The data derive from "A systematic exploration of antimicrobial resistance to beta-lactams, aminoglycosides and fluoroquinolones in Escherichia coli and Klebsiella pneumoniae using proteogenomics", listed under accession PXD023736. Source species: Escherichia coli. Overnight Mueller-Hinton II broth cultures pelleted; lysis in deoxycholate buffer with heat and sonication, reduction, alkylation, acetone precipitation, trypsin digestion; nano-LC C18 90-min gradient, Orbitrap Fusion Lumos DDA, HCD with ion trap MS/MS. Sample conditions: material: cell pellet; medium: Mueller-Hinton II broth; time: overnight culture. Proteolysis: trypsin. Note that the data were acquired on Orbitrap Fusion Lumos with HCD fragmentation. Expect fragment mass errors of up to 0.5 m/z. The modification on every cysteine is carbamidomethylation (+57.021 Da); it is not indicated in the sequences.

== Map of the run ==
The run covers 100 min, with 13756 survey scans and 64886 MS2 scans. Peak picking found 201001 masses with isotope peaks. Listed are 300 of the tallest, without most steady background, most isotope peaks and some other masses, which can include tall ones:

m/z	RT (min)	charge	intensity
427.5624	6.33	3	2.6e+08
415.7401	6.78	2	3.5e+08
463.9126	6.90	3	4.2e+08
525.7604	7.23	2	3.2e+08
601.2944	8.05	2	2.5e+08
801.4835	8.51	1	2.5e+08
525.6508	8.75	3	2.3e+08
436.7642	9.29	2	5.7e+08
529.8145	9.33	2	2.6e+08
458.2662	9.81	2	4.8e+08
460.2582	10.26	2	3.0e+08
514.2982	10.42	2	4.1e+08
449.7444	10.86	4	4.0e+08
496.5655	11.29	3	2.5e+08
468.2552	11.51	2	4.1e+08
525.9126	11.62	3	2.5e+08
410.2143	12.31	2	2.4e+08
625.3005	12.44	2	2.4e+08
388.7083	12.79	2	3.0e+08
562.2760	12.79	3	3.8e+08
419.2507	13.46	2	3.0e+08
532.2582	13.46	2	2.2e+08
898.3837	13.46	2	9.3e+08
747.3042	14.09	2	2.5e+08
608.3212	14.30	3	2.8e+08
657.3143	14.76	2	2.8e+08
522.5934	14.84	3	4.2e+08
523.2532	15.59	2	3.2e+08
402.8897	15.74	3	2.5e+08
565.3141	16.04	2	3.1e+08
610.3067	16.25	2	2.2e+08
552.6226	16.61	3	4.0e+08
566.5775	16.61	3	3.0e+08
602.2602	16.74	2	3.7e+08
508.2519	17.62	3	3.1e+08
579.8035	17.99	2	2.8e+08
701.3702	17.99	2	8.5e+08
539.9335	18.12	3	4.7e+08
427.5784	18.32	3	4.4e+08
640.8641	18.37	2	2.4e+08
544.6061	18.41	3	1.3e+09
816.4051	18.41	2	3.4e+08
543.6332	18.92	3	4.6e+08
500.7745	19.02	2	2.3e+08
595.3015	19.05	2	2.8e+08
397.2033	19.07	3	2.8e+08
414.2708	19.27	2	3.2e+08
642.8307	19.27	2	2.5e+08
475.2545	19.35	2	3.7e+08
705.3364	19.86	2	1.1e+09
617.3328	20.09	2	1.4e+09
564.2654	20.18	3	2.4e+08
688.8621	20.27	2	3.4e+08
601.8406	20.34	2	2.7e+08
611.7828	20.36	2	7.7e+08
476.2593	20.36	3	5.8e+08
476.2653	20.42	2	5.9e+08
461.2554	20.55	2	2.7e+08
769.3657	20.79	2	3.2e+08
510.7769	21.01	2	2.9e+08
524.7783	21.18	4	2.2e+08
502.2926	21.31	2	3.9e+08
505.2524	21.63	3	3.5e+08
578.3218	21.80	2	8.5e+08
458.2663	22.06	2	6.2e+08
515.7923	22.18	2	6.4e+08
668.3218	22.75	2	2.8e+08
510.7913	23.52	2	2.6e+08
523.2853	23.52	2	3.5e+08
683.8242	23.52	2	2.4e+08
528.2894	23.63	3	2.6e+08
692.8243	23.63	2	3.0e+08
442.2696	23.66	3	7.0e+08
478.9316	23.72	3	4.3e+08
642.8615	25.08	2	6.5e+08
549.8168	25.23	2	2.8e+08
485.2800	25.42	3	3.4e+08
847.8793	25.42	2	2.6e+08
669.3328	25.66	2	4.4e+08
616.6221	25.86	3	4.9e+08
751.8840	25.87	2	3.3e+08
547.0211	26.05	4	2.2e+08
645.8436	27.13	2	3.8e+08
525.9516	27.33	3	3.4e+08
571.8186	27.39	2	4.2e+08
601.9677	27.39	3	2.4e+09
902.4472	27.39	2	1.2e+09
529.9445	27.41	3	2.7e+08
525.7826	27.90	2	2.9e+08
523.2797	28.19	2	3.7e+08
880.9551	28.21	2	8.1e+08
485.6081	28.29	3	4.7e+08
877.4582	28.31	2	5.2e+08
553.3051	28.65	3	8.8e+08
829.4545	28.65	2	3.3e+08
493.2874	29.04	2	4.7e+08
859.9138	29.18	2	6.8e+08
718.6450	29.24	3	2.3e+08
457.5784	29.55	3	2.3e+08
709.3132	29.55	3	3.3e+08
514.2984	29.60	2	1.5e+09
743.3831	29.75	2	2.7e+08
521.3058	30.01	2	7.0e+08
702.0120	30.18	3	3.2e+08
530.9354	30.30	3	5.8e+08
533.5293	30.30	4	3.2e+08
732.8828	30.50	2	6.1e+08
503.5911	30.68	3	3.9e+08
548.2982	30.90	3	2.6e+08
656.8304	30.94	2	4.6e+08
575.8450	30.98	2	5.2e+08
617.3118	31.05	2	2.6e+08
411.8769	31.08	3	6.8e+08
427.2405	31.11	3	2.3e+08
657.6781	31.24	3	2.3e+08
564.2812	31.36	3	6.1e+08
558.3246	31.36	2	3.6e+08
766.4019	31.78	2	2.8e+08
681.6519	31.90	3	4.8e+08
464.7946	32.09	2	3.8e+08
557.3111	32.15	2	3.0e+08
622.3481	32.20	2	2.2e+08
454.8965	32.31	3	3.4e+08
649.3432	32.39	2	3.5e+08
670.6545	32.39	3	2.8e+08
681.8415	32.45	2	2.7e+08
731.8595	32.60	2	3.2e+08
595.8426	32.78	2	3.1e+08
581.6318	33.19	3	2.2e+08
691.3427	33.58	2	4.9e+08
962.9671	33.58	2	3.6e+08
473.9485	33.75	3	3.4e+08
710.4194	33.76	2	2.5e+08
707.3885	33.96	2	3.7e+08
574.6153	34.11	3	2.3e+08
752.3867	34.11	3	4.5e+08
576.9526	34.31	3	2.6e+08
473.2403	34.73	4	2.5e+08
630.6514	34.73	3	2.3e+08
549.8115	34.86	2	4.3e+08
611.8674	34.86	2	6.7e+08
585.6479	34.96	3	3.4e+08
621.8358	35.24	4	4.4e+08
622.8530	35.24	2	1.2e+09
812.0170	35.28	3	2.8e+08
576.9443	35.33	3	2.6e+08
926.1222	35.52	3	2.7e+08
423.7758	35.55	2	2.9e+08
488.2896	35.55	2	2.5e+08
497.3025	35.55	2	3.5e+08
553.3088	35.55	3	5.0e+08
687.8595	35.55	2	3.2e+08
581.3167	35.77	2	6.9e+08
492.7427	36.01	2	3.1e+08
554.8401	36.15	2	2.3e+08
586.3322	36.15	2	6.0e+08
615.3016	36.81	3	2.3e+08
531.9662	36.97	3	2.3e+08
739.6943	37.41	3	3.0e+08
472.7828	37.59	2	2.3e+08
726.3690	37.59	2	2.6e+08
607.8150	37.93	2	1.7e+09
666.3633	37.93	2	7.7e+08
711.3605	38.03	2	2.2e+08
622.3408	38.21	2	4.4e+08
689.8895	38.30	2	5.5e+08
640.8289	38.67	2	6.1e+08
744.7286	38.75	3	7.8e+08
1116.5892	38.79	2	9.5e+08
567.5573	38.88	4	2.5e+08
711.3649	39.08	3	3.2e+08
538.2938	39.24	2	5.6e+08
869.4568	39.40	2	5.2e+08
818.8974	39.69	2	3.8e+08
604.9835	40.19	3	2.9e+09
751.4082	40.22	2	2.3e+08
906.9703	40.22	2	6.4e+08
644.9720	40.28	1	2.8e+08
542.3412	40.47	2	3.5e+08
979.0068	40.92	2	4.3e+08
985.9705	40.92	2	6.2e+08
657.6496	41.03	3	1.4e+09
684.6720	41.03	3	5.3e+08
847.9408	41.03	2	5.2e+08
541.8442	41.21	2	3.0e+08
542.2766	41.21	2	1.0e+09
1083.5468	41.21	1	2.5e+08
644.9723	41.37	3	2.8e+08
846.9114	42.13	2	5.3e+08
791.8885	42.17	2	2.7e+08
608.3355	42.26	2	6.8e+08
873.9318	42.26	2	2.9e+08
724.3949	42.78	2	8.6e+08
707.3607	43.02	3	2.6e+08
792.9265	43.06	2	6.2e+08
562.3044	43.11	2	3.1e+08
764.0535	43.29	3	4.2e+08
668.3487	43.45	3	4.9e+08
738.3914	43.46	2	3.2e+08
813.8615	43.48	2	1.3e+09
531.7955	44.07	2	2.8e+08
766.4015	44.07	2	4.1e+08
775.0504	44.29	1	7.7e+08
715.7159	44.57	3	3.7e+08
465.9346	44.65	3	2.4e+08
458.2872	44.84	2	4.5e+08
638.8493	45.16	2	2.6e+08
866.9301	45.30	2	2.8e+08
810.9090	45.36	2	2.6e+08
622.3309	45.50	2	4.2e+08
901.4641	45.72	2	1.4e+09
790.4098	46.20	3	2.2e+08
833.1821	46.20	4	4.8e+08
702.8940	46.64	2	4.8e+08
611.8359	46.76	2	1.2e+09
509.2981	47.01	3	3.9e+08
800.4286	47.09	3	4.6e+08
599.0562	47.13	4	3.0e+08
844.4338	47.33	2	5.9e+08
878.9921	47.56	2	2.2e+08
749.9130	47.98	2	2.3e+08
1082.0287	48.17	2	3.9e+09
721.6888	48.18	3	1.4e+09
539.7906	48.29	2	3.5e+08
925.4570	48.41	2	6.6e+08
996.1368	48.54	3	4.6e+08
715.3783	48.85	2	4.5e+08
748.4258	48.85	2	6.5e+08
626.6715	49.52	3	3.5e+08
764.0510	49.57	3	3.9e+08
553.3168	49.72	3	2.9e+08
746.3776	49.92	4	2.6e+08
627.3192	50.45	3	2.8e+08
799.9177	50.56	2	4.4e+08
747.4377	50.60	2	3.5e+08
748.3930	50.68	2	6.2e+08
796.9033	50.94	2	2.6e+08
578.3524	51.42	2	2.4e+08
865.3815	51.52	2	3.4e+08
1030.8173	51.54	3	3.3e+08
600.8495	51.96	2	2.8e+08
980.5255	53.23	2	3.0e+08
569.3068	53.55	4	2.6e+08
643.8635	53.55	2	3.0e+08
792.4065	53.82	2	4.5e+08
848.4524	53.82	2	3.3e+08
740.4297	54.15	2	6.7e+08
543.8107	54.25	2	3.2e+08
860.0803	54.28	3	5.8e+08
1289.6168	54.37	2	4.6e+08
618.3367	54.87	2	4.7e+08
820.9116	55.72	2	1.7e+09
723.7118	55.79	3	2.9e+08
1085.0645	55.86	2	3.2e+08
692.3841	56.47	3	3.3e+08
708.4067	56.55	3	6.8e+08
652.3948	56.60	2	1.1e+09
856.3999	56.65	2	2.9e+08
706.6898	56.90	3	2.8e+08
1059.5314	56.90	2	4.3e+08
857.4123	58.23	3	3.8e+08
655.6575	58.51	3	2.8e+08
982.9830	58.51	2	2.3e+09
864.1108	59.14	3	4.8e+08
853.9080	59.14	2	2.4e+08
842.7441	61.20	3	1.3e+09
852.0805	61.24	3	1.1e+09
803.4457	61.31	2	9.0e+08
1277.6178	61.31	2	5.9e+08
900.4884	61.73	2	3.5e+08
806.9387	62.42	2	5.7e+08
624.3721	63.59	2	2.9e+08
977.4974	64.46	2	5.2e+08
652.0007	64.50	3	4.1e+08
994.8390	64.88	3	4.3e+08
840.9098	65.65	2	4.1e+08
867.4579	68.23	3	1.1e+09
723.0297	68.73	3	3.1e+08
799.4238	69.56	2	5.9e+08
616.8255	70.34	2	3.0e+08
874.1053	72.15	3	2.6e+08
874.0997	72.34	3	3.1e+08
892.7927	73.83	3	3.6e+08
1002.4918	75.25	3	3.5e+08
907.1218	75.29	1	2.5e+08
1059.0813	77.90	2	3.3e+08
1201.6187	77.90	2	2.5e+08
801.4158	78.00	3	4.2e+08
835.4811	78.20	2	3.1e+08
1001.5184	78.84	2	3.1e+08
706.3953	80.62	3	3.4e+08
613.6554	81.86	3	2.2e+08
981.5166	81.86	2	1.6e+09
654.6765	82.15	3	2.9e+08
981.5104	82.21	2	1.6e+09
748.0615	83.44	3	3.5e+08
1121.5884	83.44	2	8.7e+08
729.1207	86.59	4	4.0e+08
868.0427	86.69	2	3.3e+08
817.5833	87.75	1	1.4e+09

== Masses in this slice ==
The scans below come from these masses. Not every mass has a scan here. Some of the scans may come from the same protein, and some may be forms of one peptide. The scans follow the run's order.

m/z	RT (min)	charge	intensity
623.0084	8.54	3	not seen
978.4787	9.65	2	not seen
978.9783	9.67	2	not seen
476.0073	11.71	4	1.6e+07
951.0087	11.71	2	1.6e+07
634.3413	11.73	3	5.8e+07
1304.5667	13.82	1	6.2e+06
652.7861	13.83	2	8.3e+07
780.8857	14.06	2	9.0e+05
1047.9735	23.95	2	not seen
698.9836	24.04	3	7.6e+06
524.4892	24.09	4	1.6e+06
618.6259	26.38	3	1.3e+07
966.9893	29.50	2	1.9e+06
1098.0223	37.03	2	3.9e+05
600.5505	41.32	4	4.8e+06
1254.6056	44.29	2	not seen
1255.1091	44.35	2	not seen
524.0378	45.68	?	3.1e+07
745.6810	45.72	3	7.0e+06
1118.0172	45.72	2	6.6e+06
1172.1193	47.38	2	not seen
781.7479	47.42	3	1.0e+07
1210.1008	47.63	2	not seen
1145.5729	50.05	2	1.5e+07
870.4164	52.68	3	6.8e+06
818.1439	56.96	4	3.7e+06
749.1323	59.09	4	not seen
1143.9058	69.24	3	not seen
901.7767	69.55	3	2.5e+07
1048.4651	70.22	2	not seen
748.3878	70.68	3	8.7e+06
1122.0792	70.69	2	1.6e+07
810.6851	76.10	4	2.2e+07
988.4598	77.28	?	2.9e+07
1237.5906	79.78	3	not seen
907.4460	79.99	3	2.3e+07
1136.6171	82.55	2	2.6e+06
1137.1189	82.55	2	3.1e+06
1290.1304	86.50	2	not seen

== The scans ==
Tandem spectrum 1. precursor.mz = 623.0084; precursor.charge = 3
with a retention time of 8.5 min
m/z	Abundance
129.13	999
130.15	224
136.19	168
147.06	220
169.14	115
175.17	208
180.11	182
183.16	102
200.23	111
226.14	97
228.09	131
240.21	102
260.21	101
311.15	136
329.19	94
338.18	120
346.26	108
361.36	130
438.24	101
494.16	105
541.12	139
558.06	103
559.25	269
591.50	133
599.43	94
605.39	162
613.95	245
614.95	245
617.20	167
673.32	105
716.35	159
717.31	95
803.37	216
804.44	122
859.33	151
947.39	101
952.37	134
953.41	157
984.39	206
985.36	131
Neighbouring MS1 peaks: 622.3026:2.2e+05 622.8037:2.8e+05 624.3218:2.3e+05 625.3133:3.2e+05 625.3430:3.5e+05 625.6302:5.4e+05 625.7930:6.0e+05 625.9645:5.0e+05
Peak labels: no ion series assigned
Rank 1: no peptide assigned

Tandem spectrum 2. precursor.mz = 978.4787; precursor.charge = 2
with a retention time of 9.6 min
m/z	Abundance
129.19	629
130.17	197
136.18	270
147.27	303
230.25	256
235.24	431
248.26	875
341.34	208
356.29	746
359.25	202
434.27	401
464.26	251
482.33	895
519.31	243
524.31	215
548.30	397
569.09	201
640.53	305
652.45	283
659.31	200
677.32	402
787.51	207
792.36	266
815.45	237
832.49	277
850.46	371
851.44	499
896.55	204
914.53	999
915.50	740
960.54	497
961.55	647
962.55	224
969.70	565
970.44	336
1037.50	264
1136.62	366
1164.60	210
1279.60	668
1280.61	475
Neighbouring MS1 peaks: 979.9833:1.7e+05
Peak labels: 147.27 [y(1)], 248.26 [y(2)], 434.27 [y(4)], 548.30 [y(5)], 677.32 [y(6)], 792.36 [y(7)], 356.29 [b(3)], 524.31 [b(5)], 652.45 [b(6)], 815.45 [b(7)], 1164.60 [b(10)], 1279.60 [b(11)], 640.53 [b(11) 2+], 129.19 [y(1)-H2O], 230.25 [y(2)-H2O], 359.25 [y(3)-H2O], 659.31 [y(6)-H2O], 1037.50 [y(9)-NH3], 896.55 [b(16)-H2O 2+], 787.51 [a(7)], 969.70 [precursor-H2O 2+], 136.18 [immonium Y], 1280.61 [b(11) M+1]
Rank 1: AQRPAKYSYVDENGETK [very high]
From: DNA-binding protein H-NS (hns, P0ACG0)

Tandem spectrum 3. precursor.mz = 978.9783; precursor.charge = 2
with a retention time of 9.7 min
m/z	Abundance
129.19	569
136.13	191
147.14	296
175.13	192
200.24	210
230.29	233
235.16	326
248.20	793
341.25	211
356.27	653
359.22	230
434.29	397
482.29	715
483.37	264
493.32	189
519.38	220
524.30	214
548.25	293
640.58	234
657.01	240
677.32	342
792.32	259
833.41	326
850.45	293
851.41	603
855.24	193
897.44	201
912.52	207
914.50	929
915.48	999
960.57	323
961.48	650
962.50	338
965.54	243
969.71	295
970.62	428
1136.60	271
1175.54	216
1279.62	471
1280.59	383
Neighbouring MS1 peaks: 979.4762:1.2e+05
Peak labels: 147.14 [y(1)], 248.20 [y(2)], 434.29 [y(4)], 548.25 [y(5)], 677.32 [y(6)], 792.32 [y(7)], 200.24 [b(2)], 356.27 [b(3)], 524.30 [b(5)], 1279.62 [b(11)], 640.58 [b(11) 2+], 129.19 [y(1)-H2O], 359.22 [y(3)-H2O], 1136.60 [a(10)], 969.71 [precursor-H2O 2+], 136.13 [immonium Y], 1280.59 [b(11) M+1]
Rank 1: AQRPAKYSYVDENGETK selected as M+1 [very high]
From: DNA-binding protein H-NS (hns, P0ACG0)

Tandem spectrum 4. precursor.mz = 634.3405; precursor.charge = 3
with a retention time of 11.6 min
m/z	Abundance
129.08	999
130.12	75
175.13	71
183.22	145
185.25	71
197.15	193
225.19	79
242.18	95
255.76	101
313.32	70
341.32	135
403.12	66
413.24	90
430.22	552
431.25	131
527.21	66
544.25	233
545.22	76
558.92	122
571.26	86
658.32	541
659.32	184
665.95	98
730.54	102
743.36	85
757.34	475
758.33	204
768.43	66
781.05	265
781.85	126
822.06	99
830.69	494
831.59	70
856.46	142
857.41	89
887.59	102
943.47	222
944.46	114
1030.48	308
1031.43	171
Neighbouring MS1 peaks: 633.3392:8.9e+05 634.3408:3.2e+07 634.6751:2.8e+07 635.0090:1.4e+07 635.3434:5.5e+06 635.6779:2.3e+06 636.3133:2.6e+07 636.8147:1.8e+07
Peak labels: 175.13 [y(1)], 430.22 [y(4)], 544.25 [y(5)], 658.32 [y(6)], 757.34 [y(7)], 856.46 [y(8)], 943.47 [y(9)], 1030.48 [y(10)], 665.95 [y(13) 2+], 730.54 [y(14) 2+], 781.05 [y(15) 2+], 830.69 [y(16) 2+], 242.18 [b(2)], 341.32 [b(3)], 743.36 [b(7)], 413.24 [y(4)-NH3], 527.21 [y(5)-NH3], 225.19 [b(2)-NH3], 313.32 [a(3)], 431.25 [y(4) M+1], 545.22 [y(5) M+1], 659.32 [y(6) M+1], 758.33 [y(7) M+1], 857.41 [y(8) M+1], 944.46 [y(9) M+1], 1031.43 [y(10) M+1]
Rank 1: KIVTEGDKSSVVNNPTGR [very high]
From: Stationary-phase-induced ribosome-associated protein (sra, P68193)

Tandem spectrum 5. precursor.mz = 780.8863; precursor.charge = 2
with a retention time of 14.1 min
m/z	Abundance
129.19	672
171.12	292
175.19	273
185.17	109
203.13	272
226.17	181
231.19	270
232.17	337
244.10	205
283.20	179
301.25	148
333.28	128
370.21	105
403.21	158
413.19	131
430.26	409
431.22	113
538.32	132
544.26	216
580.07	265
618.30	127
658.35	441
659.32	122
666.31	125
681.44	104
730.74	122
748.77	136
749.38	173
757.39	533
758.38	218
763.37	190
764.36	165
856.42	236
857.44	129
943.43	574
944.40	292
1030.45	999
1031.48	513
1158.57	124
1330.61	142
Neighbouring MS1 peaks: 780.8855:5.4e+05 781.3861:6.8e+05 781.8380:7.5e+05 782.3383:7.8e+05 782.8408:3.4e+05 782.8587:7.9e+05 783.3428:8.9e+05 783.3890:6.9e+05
Against scan 4, this peptide measures about 340.24 Da lighter. Shared peaks include scan 4's y(4), y(5), y(6), y(7), y(8), y(9), y(10) and y(13) 2+. Moved by the same mass: that scan's b(7) to 403.21 (b(4) here).
Peak labels: 175.19 [y(1)], 232.17 [y(2)], 333.28 [y(3)], 430.26 [y(4)], 544.26 [y(5)], 658.35 [y(6)], 757.39 [y(7)], 856.42 [y(8)], 943.43 [y(9)], 1030.45 [y(10)], 1158.57 [y(11)], 580.07 [y(11) 2+], 1330.61 [y(13)], 666.31 [y(13) 2+], 231.19 [b(2)], 403.21 [b(4)], 618.30 [b(6)], 413.19 [y(4)-NH3], 370.21 [y(7)-H2O 2+], 203.13 [a(2)], 431.22 [y(4) M+1], 659.32 [y(6) M+1], 758.38 [y(7) M+1], 857.44 [y(8) M+1], 944.40 [y(9) M+1], 1031.48 [y(10) M+1]
Rank 1: TEGDKSSVVNNPTGR [very high]
From: Stationary-phase-induced ribosome-associated protein (sra, P68193)

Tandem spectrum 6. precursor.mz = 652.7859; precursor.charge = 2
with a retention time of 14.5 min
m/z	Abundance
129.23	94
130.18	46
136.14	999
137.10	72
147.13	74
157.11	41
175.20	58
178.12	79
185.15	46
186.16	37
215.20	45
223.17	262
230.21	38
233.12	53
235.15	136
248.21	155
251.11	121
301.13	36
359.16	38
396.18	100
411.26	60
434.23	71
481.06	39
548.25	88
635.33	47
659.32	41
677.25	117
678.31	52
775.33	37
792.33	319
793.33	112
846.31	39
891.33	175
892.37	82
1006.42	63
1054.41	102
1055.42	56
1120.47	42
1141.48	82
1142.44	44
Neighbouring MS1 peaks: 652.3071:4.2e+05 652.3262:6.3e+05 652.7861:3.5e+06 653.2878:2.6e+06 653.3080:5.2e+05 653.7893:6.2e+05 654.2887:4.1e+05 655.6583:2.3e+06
Compared with scan 2, the neutral mass is about 651.39 Da lighter. The peaks in common include scan 2's y(1), y(2), y(4), y(5), y(6) and y(7).
Peak labels: 147.13 [y(1)], 248.21 [y(2)], 434.23 [y(4)], 548.25 [y(5)], 677.25 [y(6)], 792.33 [y(7)], 891.33 [y(8)], 1054.41 [y(9)], 1141.48 [y(10)], 251.11 [b(2)], 129.23 [y(1)-H2O], 230.21 [y(2)-H2O], 359.16 [y(3)-H2O], 659.32 [y(6)-H2O], 775.33 [y(7)-NH3], 233.12 [b(2)-H2O], 396.18 [b(3)-H2O], 223.17 [a(2)], 678.31 [y(6) M+1], 793.33 [y(7) M+1], 892.37 [y(8) M+1], 1055.42 [y(9) M+1], 1142.44 [y(10) M+1]
Rank 1: YSYVDENGETK [very high]
From: DNA-binding protein H-NS (hns, P0ACG0)

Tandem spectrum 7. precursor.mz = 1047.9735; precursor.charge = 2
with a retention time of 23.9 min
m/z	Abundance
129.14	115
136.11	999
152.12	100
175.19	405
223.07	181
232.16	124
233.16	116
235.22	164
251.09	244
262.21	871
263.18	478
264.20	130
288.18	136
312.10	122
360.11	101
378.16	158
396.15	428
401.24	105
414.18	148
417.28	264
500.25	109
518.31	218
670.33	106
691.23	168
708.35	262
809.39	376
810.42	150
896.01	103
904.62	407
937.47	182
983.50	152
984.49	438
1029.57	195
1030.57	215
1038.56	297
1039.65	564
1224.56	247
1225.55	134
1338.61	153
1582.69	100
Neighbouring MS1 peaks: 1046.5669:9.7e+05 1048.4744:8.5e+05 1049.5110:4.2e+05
Relative to scan 6, this peptide measures about 790.38 Da heavier. Shared peaks include scan 6's b(2). Shifted by that mass: scan 6's y(1) to 937.47 (y(8) here), y(2) to 1038.56 (y(9) here), y(4) to 1224.56 (y(11) here), y(5) to 1338.61 (y(12) here), y(7) to 1582.69 (y(14) here).
Peak labels: 175.19 [y(1)], 232.16 [y(2)], 360.11 [y(3)], 417.28 [y(4)], 518.31 [y(5)], 708.35 [y(6)], 809.39 [y(7)], 937.47 [y(8)], 1038.56 [y(9)], 1224.56 [y(11)], 1338.61 [y(12)], 1582.69 [y(14)], 251.09 [b(2)], 414.18 [b(3)], 500.25 [y(5)-H2O], 691.23 [y(6)-NH3], 396.15 [b(3)-H2O], 223.07 [a(2)], 810.42 [y(7) M+1], 1225.55 [y(11) M+1]
Rank 1: YSYVDENGETKTW(+3.99)TGQGR [high]
From: DNA-binding protein H-NS (hns, P0ACG0)

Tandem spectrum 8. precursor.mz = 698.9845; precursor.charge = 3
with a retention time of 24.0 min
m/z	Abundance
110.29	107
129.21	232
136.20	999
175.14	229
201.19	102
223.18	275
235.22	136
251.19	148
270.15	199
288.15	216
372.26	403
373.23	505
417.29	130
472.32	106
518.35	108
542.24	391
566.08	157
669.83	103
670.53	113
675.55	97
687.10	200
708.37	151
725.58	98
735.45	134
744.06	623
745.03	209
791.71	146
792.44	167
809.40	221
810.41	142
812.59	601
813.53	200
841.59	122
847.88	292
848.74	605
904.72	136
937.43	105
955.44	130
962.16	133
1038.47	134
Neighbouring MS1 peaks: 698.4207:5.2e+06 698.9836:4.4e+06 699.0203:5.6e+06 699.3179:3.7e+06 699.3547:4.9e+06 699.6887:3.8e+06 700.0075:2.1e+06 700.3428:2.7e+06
The same neutral mass as scan 7, at another charge and at about the same time. Shared peaks include scan 7's b(2), y(1), y(4), y(5), y(6), y(7), y(8) and y(9).
Peak labels: 175.14 [y(1)], 417.29 [y(4)], 518.35 [y(5)], 708.37 [y(6)], 809.40 [y(7)], 937.43 [y(8)], 1038.47 [y(9)], 669.83 [y(12) 2+], 791.71 [y(14) 2+], 841.59 [y(15) 2+], 251.19 [b(2)], 725.58 [y(13)-H2O 2+], 223.18 [a(2)], 136.20 [immonium Y], 810.41 [y(7) M+1]
Rank 1: YSYVDENGETKTW(+3.99)TGQGR [high]
From: DNA-binding protein H-NS (hns, P0ACG0)

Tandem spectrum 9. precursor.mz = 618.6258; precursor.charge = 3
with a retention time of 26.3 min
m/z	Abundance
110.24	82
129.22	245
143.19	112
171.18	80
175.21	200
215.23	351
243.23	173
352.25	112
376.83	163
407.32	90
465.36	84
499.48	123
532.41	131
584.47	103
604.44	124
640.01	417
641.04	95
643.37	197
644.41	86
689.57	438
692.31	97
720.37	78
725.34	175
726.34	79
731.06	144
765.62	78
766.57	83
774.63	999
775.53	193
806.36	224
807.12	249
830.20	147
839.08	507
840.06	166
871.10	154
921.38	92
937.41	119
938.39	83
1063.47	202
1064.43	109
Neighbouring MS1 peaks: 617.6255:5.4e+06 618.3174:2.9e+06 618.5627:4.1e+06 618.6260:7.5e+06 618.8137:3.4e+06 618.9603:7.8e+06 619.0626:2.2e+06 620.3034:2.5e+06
Peak labels: 175.21 [y(1)], 725.34 [y(5)], 937.41 [y(7)], 604.44 [y(9) 2+], 640.01 [y(10) 2+], 689.57 [y(11) 2+], 806.36 [y(13) 2+], 871.10 [y(14) 2+], 243.23 [b(2)], 215.23 [a(2)], 726.34 [y(5) M+1], 938.39 [y(7) M+1]
Rank 1: IESM(+15.99)VANRPDW(+3.99)CISR [high]
From: Isoleucine--tRNA ligase (ileS, P00956)

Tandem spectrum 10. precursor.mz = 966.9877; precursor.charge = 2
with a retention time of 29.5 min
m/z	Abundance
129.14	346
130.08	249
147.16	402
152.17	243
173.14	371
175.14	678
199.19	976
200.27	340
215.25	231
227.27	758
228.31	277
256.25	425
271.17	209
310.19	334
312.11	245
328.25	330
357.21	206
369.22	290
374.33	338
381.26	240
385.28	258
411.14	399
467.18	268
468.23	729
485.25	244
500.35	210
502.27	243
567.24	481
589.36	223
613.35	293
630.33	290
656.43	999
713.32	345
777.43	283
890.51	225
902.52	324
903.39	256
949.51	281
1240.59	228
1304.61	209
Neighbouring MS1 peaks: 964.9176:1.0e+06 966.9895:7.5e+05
Peak labels: 147.16 [y(1)], 374.33 [y(3)], 502.27 [y(4)], 630.33 [y(5)], 777.43 [y(6)], 890.51 [y(7)], 567.24 [y(9) 2+], 1304.61 [y(11)], 227.27 [b(2)], 328.25 [b(3)], 500.35 [b(5)], 129.14 [y(1)-H2O], 357.21 [y(3)-NH3], 485.25 [y(4)-NH3], 613.35 [y(5)-NH3], 310.19 [b(3)-H2O], 381.26 [b(4)-H2O], 199.19 [a(2)]
Rank 1: LITATEN(+0.98)GNQLM(+15.99)QQNIK [moderate] / LITATENGN(+0.98)QLM(+15.99)QQNIK [very low]
From: Mechanosensitive channel MscK (mscK, P77338)

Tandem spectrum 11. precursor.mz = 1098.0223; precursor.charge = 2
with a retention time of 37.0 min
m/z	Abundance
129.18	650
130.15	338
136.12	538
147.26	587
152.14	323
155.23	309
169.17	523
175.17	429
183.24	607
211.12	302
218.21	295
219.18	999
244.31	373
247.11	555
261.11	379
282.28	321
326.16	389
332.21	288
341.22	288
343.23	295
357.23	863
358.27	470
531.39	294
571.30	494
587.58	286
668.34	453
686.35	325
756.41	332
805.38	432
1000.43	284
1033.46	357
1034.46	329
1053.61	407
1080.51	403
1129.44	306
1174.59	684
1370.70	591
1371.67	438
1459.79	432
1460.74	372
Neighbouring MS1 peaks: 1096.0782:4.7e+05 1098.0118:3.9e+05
Peak labels: 147.26 [y(1)], 218.21 [y(2)], 531.39 [y(5)], 668.34 [y(6)], 805.38 [y(7)], 1459.79 [y(13)], 247.11 [b(2)], 129.18 [y(1)-H2O], 219.18 [a(2)], 1460.74 [y(13) M+1]
Rank 1: M(+15.99)VGTTDDPIDSLEHHAEIAK [high]
From: Uronate isomerase (uxaC, P0A8G3)

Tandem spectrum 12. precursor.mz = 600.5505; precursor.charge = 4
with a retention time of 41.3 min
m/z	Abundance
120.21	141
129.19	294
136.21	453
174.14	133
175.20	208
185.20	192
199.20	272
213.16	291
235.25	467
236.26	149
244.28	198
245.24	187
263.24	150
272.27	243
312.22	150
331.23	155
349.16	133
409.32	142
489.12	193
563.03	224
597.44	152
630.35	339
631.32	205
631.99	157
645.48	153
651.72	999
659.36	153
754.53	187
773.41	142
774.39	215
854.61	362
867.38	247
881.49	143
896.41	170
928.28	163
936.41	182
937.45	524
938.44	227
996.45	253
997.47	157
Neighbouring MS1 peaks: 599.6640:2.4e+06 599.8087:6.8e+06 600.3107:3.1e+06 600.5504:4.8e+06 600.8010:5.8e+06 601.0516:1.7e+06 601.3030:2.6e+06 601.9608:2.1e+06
Peak labels: 175.20 [y(1)], 272.27 [y(2)], 409.32 [y(3)], 881.49 [y(7)], 996.45 [y(8)], 563.03 [y(9) 2+], 754.53 [y(12) 2+], 854.61 [y(14) 2+], 928.28 [y(15) 2+], 349.16 [b(3)], 331.23 [b(3)-H2O], 651.72 [y(16) 3+ or y(5)], 120.21 [immonium F], 997.47 [y(8) M+1]
Rank 1: TW(+3.99)GVPM(+15.99)SLFVHKDTEELHPR [high]
From: Isoleucine--tRNA ligase (ileS, P00956)

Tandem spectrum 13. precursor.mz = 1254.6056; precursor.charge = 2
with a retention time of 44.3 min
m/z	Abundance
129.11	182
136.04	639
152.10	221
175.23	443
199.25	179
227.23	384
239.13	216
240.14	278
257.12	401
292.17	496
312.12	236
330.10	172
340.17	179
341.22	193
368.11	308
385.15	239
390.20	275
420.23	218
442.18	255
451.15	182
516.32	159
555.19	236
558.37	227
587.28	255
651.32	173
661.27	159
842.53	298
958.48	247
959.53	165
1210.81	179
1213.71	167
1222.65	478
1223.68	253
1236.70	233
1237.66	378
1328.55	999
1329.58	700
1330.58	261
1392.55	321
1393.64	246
Peak labels: 175.23 [y(1)], 651.32 [y(5)], 1392.55 [y(12)], 227.23 [b(2)], 1213.71 [b(10)], 199.25 [a(2)], 390.20 [y(3) or b(3)], 136.04 [immonium Y], 1393.64 [y(12) M+1]
Rank 1: ILYQQQQTLPSADELENM(+15.99)TNR [high]
From: Mechanosensitive channel MscK (mscK, P77338)

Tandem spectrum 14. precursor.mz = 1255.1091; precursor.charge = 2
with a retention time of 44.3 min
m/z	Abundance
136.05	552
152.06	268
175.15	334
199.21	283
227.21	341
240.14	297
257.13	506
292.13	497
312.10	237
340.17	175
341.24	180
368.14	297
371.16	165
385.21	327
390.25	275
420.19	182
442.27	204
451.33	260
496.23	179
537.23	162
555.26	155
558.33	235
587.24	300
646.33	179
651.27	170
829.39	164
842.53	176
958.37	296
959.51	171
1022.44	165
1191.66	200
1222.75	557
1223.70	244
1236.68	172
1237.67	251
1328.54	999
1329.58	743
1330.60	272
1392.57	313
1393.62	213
Peak labels: 175.15 [y(1)], 537.23 [y(4)], 651.27 [y(5)], 1022.44 [y(8)], 1392.57 [y(12)], 227.21 [b(2)], 646.33 [b(5)], 199.21 [a(2)], 390.25 [y(3) or b(3)], 136.05 [immonium Y], 1393.62 [y(12) M+1]
Rank 1: ILYQQQQTLPSADELENM(+15.99)TNR selected as M+1 [high]
From: Mechanosensitive channel MscK (mscK, P77338)

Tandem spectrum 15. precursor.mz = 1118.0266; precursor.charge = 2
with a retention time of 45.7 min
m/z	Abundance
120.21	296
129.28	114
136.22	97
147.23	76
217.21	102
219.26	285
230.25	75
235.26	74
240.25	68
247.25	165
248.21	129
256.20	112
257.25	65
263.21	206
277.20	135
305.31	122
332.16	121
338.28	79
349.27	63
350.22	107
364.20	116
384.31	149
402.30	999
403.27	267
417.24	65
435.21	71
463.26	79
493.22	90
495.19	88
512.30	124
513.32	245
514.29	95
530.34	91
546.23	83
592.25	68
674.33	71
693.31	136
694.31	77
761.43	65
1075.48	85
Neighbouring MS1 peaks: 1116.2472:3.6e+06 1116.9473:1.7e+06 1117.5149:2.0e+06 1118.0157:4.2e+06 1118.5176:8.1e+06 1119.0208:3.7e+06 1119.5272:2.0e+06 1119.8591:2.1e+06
Peak labels: 147.23 [y(1)], 248.21 [y(2)], 305.31 [y(3)], 402.30 [y(4)], 530.34 [y(5)], 693.31 [y(6)], 247.25 [b(2)], 463.26 [b(4)], 230.25 [y(2)-H2O], 384.31 [y(4)-H2O], 512.30 [y(5)-H2O], 513.32 [y(5)-NH3], 592.25 [b(5)-H2O], 219.26 [a(2)], 435.21 [a(4)], 136.22 [immonium Y], 403.27 [y(4) M+1], 514.29 [y(5)-NH3 M+1], 694.31 [y(6) M+1]
Rank 1: FVTDFEQQTGM(+15.99)EIYQPGTK [high]
From: NAD-dependent dihydropyrimidine dehydrogenase subunit PreT (preT, Q8X645)

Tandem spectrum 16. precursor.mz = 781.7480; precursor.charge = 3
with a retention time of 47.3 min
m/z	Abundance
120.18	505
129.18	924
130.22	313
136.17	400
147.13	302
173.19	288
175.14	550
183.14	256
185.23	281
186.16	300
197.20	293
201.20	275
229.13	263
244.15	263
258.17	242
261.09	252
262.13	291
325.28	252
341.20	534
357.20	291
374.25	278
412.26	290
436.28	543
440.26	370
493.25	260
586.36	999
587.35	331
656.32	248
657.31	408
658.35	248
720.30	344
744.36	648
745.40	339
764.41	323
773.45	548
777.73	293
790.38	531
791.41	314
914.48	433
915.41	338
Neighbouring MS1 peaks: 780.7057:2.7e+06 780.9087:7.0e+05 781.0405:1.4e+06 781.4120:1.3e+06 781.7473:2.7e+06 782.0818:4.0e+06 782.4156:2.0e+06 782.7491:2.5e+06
Peak labels: 147.13 [y(1)], 374.25 [y(3)], 586.36 [y(5)], 657.31 [y(6)], 744.36 [y(7)], 914.48 [y(9)], 777.73 [y(15) 2+], 186.16 [b(3) 2+], 790.38 [b(7)], 493.25 [b(9) 2+], 129.18 [y(1)-H2O], 229.13 [y(2)-NH3], 357.20 [y(3)-NH3], 120.18 [immonium F], 136.17 [immonium Y], 587.35 [y(5) M+1], 745.40 [y(7) M+1], 791.41 [b(7) M+1]
Rank 1: LKEYNAAPPLQGFGISAPDQVK [high]
From: Tryptophan synthase alpha chain (trpA, P0A877)

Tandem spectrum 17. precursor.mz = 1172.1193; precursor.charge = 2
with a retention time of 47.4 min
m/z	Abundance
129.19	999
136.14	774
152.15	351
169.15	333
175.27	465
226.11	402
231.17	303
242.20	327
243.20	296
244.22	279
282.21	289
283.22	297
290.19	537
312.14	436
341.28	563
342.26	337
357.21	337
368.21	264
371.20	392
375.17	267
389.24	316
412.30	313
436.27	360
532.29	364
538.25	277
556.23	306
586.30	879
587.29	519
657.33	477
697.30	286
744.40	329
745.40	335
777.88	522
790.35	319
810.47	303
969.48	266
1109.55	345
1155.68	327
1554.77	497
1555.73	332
Same neutral mass as scan 16, at another charge and at about the same time. Shared peaks include that scan's b(7), y(5), y(6), y(7) and y(15) 2+.
Peak labels: 586.30 [y(5)], 657.33 [y(6)], 744.40 [y(7)], 777.88 [y(15) 2+], 242.20 [b(2)], 371.20 [b(3)], 790.35 [b(7)], 357.21 [y(3)-NH3], 136.14 [immonium Y]
Rank 1: LKEYNAAPPLQGFGISAPDQVK [high]
From: Tryptophan synthase alpha chain (trpA, P0A877)

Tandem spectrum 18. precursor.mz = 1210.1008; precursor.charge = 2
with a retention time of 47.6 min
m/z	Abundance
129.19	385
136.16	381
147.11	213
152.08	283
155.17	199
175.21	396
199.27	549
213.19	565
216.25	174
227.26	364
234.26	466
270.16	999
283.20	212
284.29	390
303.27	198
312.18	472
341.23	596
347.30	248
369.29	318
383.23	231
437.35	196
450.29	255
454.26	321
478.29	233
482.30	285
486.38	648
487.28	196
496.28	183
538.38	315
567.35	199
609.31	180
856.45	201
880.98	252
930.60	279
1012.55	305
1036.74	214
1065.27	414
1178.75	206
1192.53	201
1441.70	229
Peak labels: 147.11 [y(1)], 234.26 [y(2)], 347.30 [y(3)], 227.26 [b(2)], 284.29 [b(3)], 496.28 [b(5)], 129.19 [y(1)-H2O], 216.25 [y(2)-H2O], 478.29 [b(5)-H2O], 199.27 [a(2)], 567.35 [a(6)]
Rank 1: LLGPDVGFDSINDRPM(+15.99)AEELSK [high]
From: Uronate isomerase (uxaC, P0A8G3)

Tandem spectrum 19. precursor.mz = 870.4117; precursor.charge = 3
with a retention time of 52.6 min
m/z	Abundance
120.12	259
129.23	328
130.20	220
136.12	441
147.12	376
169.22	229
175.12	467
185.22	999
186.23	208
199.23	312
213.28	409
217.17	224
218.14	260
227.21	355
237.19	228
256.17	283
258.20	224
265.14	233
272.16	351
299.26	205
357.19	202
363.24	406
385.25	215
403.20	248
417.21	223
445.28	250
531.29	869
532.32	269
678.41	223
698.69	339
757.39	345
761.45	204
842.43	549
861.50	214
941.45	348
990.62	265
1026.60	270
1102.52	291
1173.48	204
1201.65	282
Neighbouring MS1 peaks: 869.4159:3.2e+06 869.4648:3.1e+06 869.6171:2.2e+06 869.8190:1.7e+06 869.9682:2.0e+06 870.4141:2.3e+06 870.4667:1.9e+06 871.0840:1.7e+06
Peak labels: no ion series assigned
Rank 1: no confident match

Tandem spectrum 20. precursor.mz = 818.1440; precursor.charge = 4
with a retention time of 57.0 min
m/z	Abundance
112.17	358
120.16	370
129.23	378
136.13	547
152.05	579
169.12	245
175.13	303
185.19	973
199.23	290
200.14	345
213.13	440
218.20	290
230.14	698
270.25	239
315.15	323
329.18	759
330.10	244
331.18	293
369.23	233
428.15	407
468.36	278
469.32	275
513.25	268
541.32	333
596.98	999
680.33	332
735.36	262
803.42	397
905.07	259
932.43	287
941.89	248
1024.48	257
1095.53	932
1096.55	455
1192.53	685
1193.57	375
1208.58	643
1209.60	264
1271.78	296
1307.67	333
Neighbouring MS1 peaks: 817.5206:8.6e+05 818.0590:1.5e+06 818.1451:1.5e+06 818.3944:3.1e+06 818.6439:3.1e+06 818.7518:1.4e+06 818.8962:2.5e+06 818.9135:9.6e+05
Peak labels: 175.13 [y(1)], 680.33 [y(6)], 1024.48 [y(9)], 513.25 [y(9) 2+], 1095.53 [y(10)], 1192.53 [y(11)], 596.98 [y(11) 2+], 1271.78 [y(22) 2+], 213.13 [b(2)], 270.25 [b(3)], 185.19 [a(2)], 315.15 [y(3)-H2O or b(6) 2+], 905.07 [y(24) 3+ or y(16)-NH3 2+], 120.16 [immonium F], 1096.55 [y(10) M+1], 1193.57 [y(11) M+1]
Rank 1: VLGCQAVTCVAREELDEFPASEKEFASAR [high]
From: NAD-dependent dihydropyrimidine dehydrogenase subunit PreT (preT, Q8X645)

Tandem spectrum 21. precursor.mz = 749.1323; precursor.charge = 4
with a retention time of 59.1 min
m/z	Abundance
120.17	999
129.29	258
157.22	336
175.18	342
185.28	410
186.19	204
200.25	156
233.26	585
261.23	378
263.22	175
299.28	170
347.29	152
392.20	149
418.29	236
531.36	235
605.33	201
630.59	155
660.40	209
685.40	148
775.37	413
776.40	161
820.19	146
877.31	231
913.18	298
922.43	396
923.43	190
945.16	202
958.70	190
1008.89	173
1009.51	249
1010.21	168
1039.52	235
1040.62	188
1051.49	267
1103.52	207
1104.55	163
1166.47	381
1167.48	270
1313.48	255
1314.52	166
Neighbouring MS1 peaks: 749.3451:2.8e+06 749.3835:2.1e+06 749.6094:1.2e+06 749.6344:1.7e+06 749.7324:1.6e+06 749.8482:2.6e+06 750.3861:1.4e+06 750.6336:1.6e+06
Peak labels: 175.18 [y(1)], 877.31 [y(7)], 1103.52 [y(9)], 945.16 [y(16) 2+], 630.59 [y(16) 3+], 261.23 [b(2)], 157.22 [y(1)-H2O], 233.26 [a(2)], 531.36 [a(5)], 120.17 [immonium F]
Rank 1: FLLANLNGFDPAKDM(+15.99)VKPEEM(+15.99)VVLDR [high]
From: Isoleucine--tRNA ligase (ileS, P00956)

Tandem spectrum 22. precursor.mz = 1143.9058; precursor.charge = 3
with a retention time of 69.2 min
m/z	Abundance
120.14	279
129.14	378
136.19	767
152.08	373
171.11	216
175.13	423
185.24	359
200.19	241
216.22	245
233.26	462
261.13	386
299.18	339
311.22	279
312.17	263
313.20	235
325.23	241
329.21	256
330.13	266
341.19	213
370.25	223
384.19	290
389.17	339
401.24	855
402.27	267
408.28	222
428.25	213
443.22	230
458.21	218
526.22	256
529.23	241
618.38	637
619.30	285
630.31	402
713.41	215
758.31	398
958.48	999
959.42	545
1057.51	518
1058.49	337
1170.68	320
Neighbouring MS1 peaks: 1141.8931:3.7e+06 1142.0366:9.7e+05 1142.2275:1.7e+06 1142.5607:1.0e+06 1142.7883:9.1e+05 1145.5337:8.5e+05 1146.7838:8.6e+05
Peak labels: 175.13 [y(1)], 401.24 [y(3)], 529.23 [y(4)], 630.31 [y(5)], 758.31 [y(6)], 958.48 [y(8)], 1057.51 [y(9)], 1170.68 [y(10)], 171.11 [b(2)], 299.18 [b(3)], 370.25 [b(4)], 713.41 [b(7)], 384.19 [y(3)-NH3], 136.19 [immonium Y], 402.27 [y(3) M+1], 959.42 [y(8) M+1], 1058.49 [y(9) M+1]
Rank 1: VAQALDDLQNAQNDLASYNSQLVSLQTQPER [high]
From: Mechanosensitive channel MscK (mscK, P77338)

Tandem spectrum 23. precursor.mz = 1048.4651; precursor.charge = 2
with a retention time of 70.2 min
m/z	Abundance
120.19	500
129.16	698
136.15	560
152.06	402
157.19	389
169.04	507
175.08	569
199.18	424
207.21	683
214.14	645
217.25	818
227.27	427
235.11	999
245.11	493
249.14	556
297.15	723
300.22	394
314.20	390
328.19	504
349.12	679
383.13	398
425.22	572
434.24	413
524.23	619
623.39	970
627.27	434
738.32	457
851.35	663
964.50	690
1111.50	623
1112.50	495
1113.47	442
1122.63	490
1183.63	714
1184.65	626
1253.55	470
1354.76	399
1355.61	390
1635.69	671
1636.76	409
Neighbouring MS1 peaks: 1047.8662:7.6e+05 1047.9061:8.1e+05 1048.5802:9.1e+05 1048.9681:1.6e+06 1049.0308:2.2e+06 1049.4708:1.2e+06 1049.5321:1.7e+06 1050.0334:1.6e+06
Peak labels: 175.08 [y(1)], 623.39 [y(5)], 738.32 [y(6)], 851.35 [y(7)], 964.50 [y(8)], 1111.50 [y(9)], 1355.61 [y(11)], 249.14 [b(2)], 157.19 [y(1)-H2O], 328.19 [b(3)-H2O], 120.19 [immonium F], 1112.50 [y(9) M+1]
Rank 1: M(+15.99)TPFM(+15.99)TEDFLLDTEFAR [high]
From: Uronate isomerase (uxaC, P0A8G3)

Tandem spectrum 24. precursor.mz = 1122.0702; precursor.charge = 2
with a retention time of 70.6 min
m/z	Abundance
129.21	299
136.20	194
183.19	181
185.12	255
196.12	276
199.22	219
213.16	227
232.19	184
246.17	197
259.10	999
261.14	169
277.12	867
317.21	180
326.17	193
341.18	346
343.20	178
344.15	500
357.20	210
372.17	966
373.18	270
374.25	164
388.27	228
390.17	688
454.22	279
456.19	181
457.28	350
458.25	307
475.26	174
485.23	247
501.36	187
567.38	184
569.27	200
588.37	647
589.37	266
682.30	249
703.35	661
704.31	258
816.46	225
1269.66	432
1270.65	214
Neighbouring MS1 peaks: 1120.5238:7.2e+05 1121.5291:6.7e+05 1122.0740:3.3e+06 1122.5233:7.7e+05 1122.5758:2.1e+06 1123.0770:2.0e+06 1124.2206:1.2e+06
Peak labels: 246.17 [y(2)], 317.21 [y(3)], 388.27 [y(4)], 501.36 [y(5)], 588.37 [y(6)], 703.35 [y(7)], 816.46 [y(8)], 1269.66 [y(12)], 277.12 [b(2)], 390.17 [b(3)], 259.10 [b(2)-H2O], 372.17 [b(3)-H2O], 485.23 [b(4)-H2O], 475.26 [a(4)], 373.18 [b(3)-H2O M+1], 589.37 [y(6) M+1], 704.31 [y(7) M+1], 1270.65 [y(12) M+1]
Rank 1: EM(+15.99)LIADGIDPNELLN(+0.98)SLAAVK [very high]
From: DNA-binding protein H-NS (hns, P0ACG0)

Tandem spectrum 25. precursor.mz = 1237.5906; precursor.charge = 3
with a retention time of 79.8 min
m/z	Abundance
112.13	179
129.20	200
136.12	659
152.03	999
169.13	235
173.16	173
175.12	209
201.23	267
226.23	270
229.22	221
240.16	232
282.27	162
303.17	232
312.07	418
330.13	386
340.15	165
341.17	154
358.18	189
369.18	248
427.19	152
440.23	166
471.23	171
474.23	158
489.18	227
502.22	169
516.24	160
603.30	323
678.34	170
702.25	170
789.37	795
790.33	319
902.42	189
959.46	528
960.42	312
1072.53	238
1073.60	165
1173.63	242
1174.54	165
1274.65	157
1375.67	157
Peak labels: 175.12 [y(1)], 303.17 [y(2)], 152.03 [y(2) 2+], 489.18 [y(4)], 603.30 [y(5)], 702.25 [y(6)], 789.37 [y(7)], 902.42 [y(8)], 959.46 [y(9)], 1072.53 [y(10)], 1173.63 [y(11)], 1274.65 [y(12)], 471.23 [y(4)-H2O], 790.33 [y(7) M+1], 960.42 [y(9) M+1], 1073.60 [y(10) M+1], 1174.54 [y(11) M+1]
Rank 1: AFDNSCPLSGFIPAAEFTGDPQNTTLGLSVNGEQR [high]
From: a variant or close relative of Oxaloacetate tautomerase YcgM (ycgM, P76004)

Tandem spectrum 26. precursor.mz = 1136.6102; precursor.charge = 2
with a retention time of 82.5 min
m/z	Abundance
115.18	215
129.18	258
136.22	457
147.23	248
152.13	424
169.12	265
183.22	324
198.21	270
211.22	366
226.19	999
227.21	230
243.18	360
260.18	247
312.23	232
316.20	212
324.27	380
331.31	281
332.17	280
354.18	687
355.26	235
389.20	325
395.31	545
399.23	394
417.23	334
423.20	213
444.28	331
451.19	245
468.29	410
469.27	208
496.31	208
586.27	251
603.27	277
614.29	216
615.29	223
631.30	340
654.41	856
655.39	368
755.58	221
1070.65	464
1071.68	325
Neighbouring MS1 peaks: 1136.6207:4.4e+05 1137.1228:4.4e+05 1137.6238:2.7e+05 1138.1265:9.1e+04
Peak labels: 147.23 [y(1)], 260.18 [y(2)], 331.31 [y(3)], 444.28 [y(4)], 654.41 [y(6)], 755.58 [y(7)], 1070.65 [y(10)], 586.27 [y(11) 2+], 226.19 [b(2)], 354.18 [b(3)], 468.29 [b(4)], 631.30 [b(5)], 129.18 [y(1)-H2O], 243.18 [y(2)-NH3], 451.19 [b(4)-NH3], 614.29 [b(5)-NH3], 198.21 [a(2)], 603.27 [a(5)], 136.22 [immonium Y], 355.26 [b(3) M+1], 655.39 [y(6) M+1], 1071.68 [y(10) M+1]
Rank 1: PQQNYLDELTPAFTPLLAIK [very high]
From: NAD-dependent dihydropyrimidine dehydrogenase subunit PreT (preT, Q8X645)

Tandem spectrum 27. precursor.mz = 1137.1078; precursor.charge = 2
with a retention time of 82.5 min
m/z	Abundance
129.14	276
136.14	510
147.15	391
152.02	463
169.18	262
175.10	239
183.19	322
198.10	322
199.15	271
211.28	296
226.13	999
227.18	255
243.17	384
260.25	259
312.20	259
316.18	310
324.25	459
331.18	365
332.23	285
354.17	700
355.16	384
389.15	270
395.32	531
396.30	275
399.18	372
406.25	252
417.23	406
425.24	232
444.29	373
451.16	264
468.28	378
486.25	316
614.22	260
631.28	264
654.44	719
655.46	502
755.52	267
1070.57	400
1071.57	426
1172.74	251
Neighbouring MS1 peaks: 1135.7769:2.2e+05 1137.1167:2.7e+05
Peak labels: no ion series assigned
Rank 1: not identified

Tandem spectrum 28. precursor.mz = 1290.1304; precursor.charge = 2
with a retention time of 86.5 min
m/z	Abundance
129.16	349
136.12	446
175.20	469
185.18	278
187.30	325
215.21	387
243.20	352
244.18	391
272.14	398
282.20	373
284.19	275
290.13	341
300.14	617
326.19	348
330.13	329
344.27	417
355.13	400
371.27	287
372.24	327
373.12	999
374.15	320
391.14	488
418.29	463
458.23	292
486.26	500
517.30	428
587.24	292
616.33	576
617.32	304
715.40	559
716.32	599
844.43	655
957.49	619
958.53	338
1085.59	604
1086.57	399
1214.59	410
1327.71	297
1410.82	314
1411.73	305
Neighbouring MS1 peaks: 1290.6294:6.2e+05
Peak labels: 175.20 [y(1)], 418.29 [y(3)], 517.30 [y(4)], 616.33 [y(5)], 715.40 [y(6)], 844.43 [y(7)], 957.49 [y(8)], 1085.59 [y(9)], 1214.59 [y(10)], 1327.71 [y(11)], 290.13 [b(2)], 391.14 [b(3)], 272.14 [b(2)-H2O], 373.12 [b(3)-H2O], 486.26 [b(4)-H2O], 716.32 [b(6)-H2O], 374.15 [b(3)-H2O M+1], 617.32 [y(5) M+1], 958.53 [y(8) M+1], 1086.57 [y(9) M+1]
Rank 1: ECTLETLEEM(+15.99)LEKLEVVVNER [very high]
From: DNA-binding protein H-NS (hns, P0ACG0)

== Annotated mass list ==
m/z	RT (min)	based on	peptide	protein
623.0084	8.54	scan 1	unlabelled	-
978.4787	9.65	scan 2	AQRPAKYSYVDENGETK	hns
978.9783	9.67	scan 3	AQRPAKYSYVDENGETK selected as M+1	hns
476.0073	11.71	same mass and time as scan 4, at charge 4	KIVTEGDKSSVVNNPTGR	sra
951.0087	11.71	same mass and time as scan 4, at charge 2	KIVTEGDKSSVVNNPTGR	sra
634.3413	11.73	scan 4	KIVTEGDKSSVVNNPTGR	sra
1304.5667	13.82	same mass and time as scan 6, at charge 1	YSYVDENGETK	hns
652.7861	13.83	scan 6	YSYVDENGETK	hns
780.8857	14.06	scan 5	TEGDKSSVVNNPTGR	sra
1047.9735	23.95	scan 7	YSYVDENGETKTW(+3.99)TGQGR	hns
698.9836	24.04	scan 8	YSYVDENGETKTW(+3.99)TGQGR	hns
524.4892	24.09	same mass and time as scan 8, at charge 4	YSYVDENGETKTW(+3.99)TGQGR	hns
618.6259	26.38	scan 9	IESM(+15.99)VANRPDW(+3.99)CISR	ileS
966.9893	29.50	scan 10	LITATEN(+0.98)GNQLM(+15.99)QQNIK (uncertain)	mscK
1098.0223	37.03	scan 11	M(+15.99)VGTTDDPIDSLEHHAEIAK	uxaC
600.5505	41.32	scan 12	TW(+3.99)GVPM(+15.99)SLFVHKDTEELHPR	ileS
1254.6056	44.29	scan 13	ILYQQQQTLPSADELENM(+15.99)TNR	mscK
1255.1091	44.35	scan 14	ILYQQQQTLPSADELENM(+15.99)TNR selected as M+1	mscK
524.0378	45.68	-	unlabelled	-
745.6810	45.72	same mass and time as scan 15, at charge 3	FVTDFEQQTGM(+15.99)EIYQPGTK	preT
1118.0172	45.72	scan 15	FVTDFEQQTGM(+15.99)EIYQPGTK	preT
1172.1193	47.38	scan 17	LKEYNAAPPLQGFGISAPDQVK	trpA
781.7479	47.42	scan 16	LKEYNAAPPLQGFGISAPDQVK	trpA
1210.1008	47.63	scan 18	LLGPDVGFDSINDRPM(+15.99)AEELSK	uxaC
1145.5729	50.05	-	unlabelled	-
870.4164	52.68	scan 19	unlabelled	-
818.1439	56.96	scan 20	VLGCQAVTCVAREELDEFPASEKEFASAR	preT
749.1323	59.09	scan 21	FLLANLNGFDPAKDM(+15.99)VKPEEM(+15.99)VVLDR	ileS
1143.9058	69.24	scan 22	VAQALDDLQNAQNDLASYNSQLVSLQTQPER	mscK
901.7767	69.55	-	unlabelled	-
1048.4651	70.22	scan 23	M(+15.99)TPFM(+15.99)TEDFLLDTEFAR	uxaC
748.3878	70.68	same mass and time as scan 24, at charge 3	EM(+15.99)LIADGIDPNELLN(+0.98)SLAAVK	hns
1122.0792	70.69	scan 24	EM(+15.99)LIADGIDPNELLN(+0.98)SLAAVK	hns
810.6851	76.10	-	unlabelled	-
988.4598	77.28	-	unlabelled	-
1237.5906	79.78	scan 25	AFDNSCPLSGFIPAAEFTGDPQNTTLGLSVNGEQR	a variant or close relative of ycgM
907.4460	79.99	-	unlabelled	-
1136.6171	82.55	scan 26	PQQNYLDELTPAFTPLLAIK	preT
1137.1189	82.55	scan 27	unlabelled	-
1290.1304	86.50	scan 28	ECTLETLEEM(+15.99)LEKLEVVVNER	hns

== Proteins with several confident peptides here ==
- Scans 2, 3, 6, 7, 8, 24 and 28: 5 peptides of DNA-binding protein H-NS (hns, P0ACG0). These scans cover residues 20-40, 63-83 and 91-114 of its 137 residues.
- Scans 4 and 5: 2 peptides of Stationary-phase-induced ribosome-associated protein (sra, P68193). These scans cover residues 22-39 of its 45 residues.
- Scans 9, 12 and 21: 3 peptides of Isoleucine--tRNA ligase (ileS, P00956). These scans cover residues 452-466, 469-488 and 661-686 of its 938 residues.
- Scans 10, 13, 14 and 22: 3 peptides of Mechanosensitive channel MscK (mscK, P77338). These scans cover residues 137-167, 301-317 and 348-368 of its 1120 residues.
- Scans 11, 18 and 23: 3 peptides of Uronate isomerase (uxaC, P0A8G3). These scans cover residues 1-17, 153-172 and 311-332 of its 470 residues.
- Scans 15, 20 and 26: 3 peptides of NAD-dependent dihydropyrimidine dehydrogenase subunit PreT (preT, Q8X645). These scans cover residues 2-21, 104-122 and 274-302 of its 412 residues.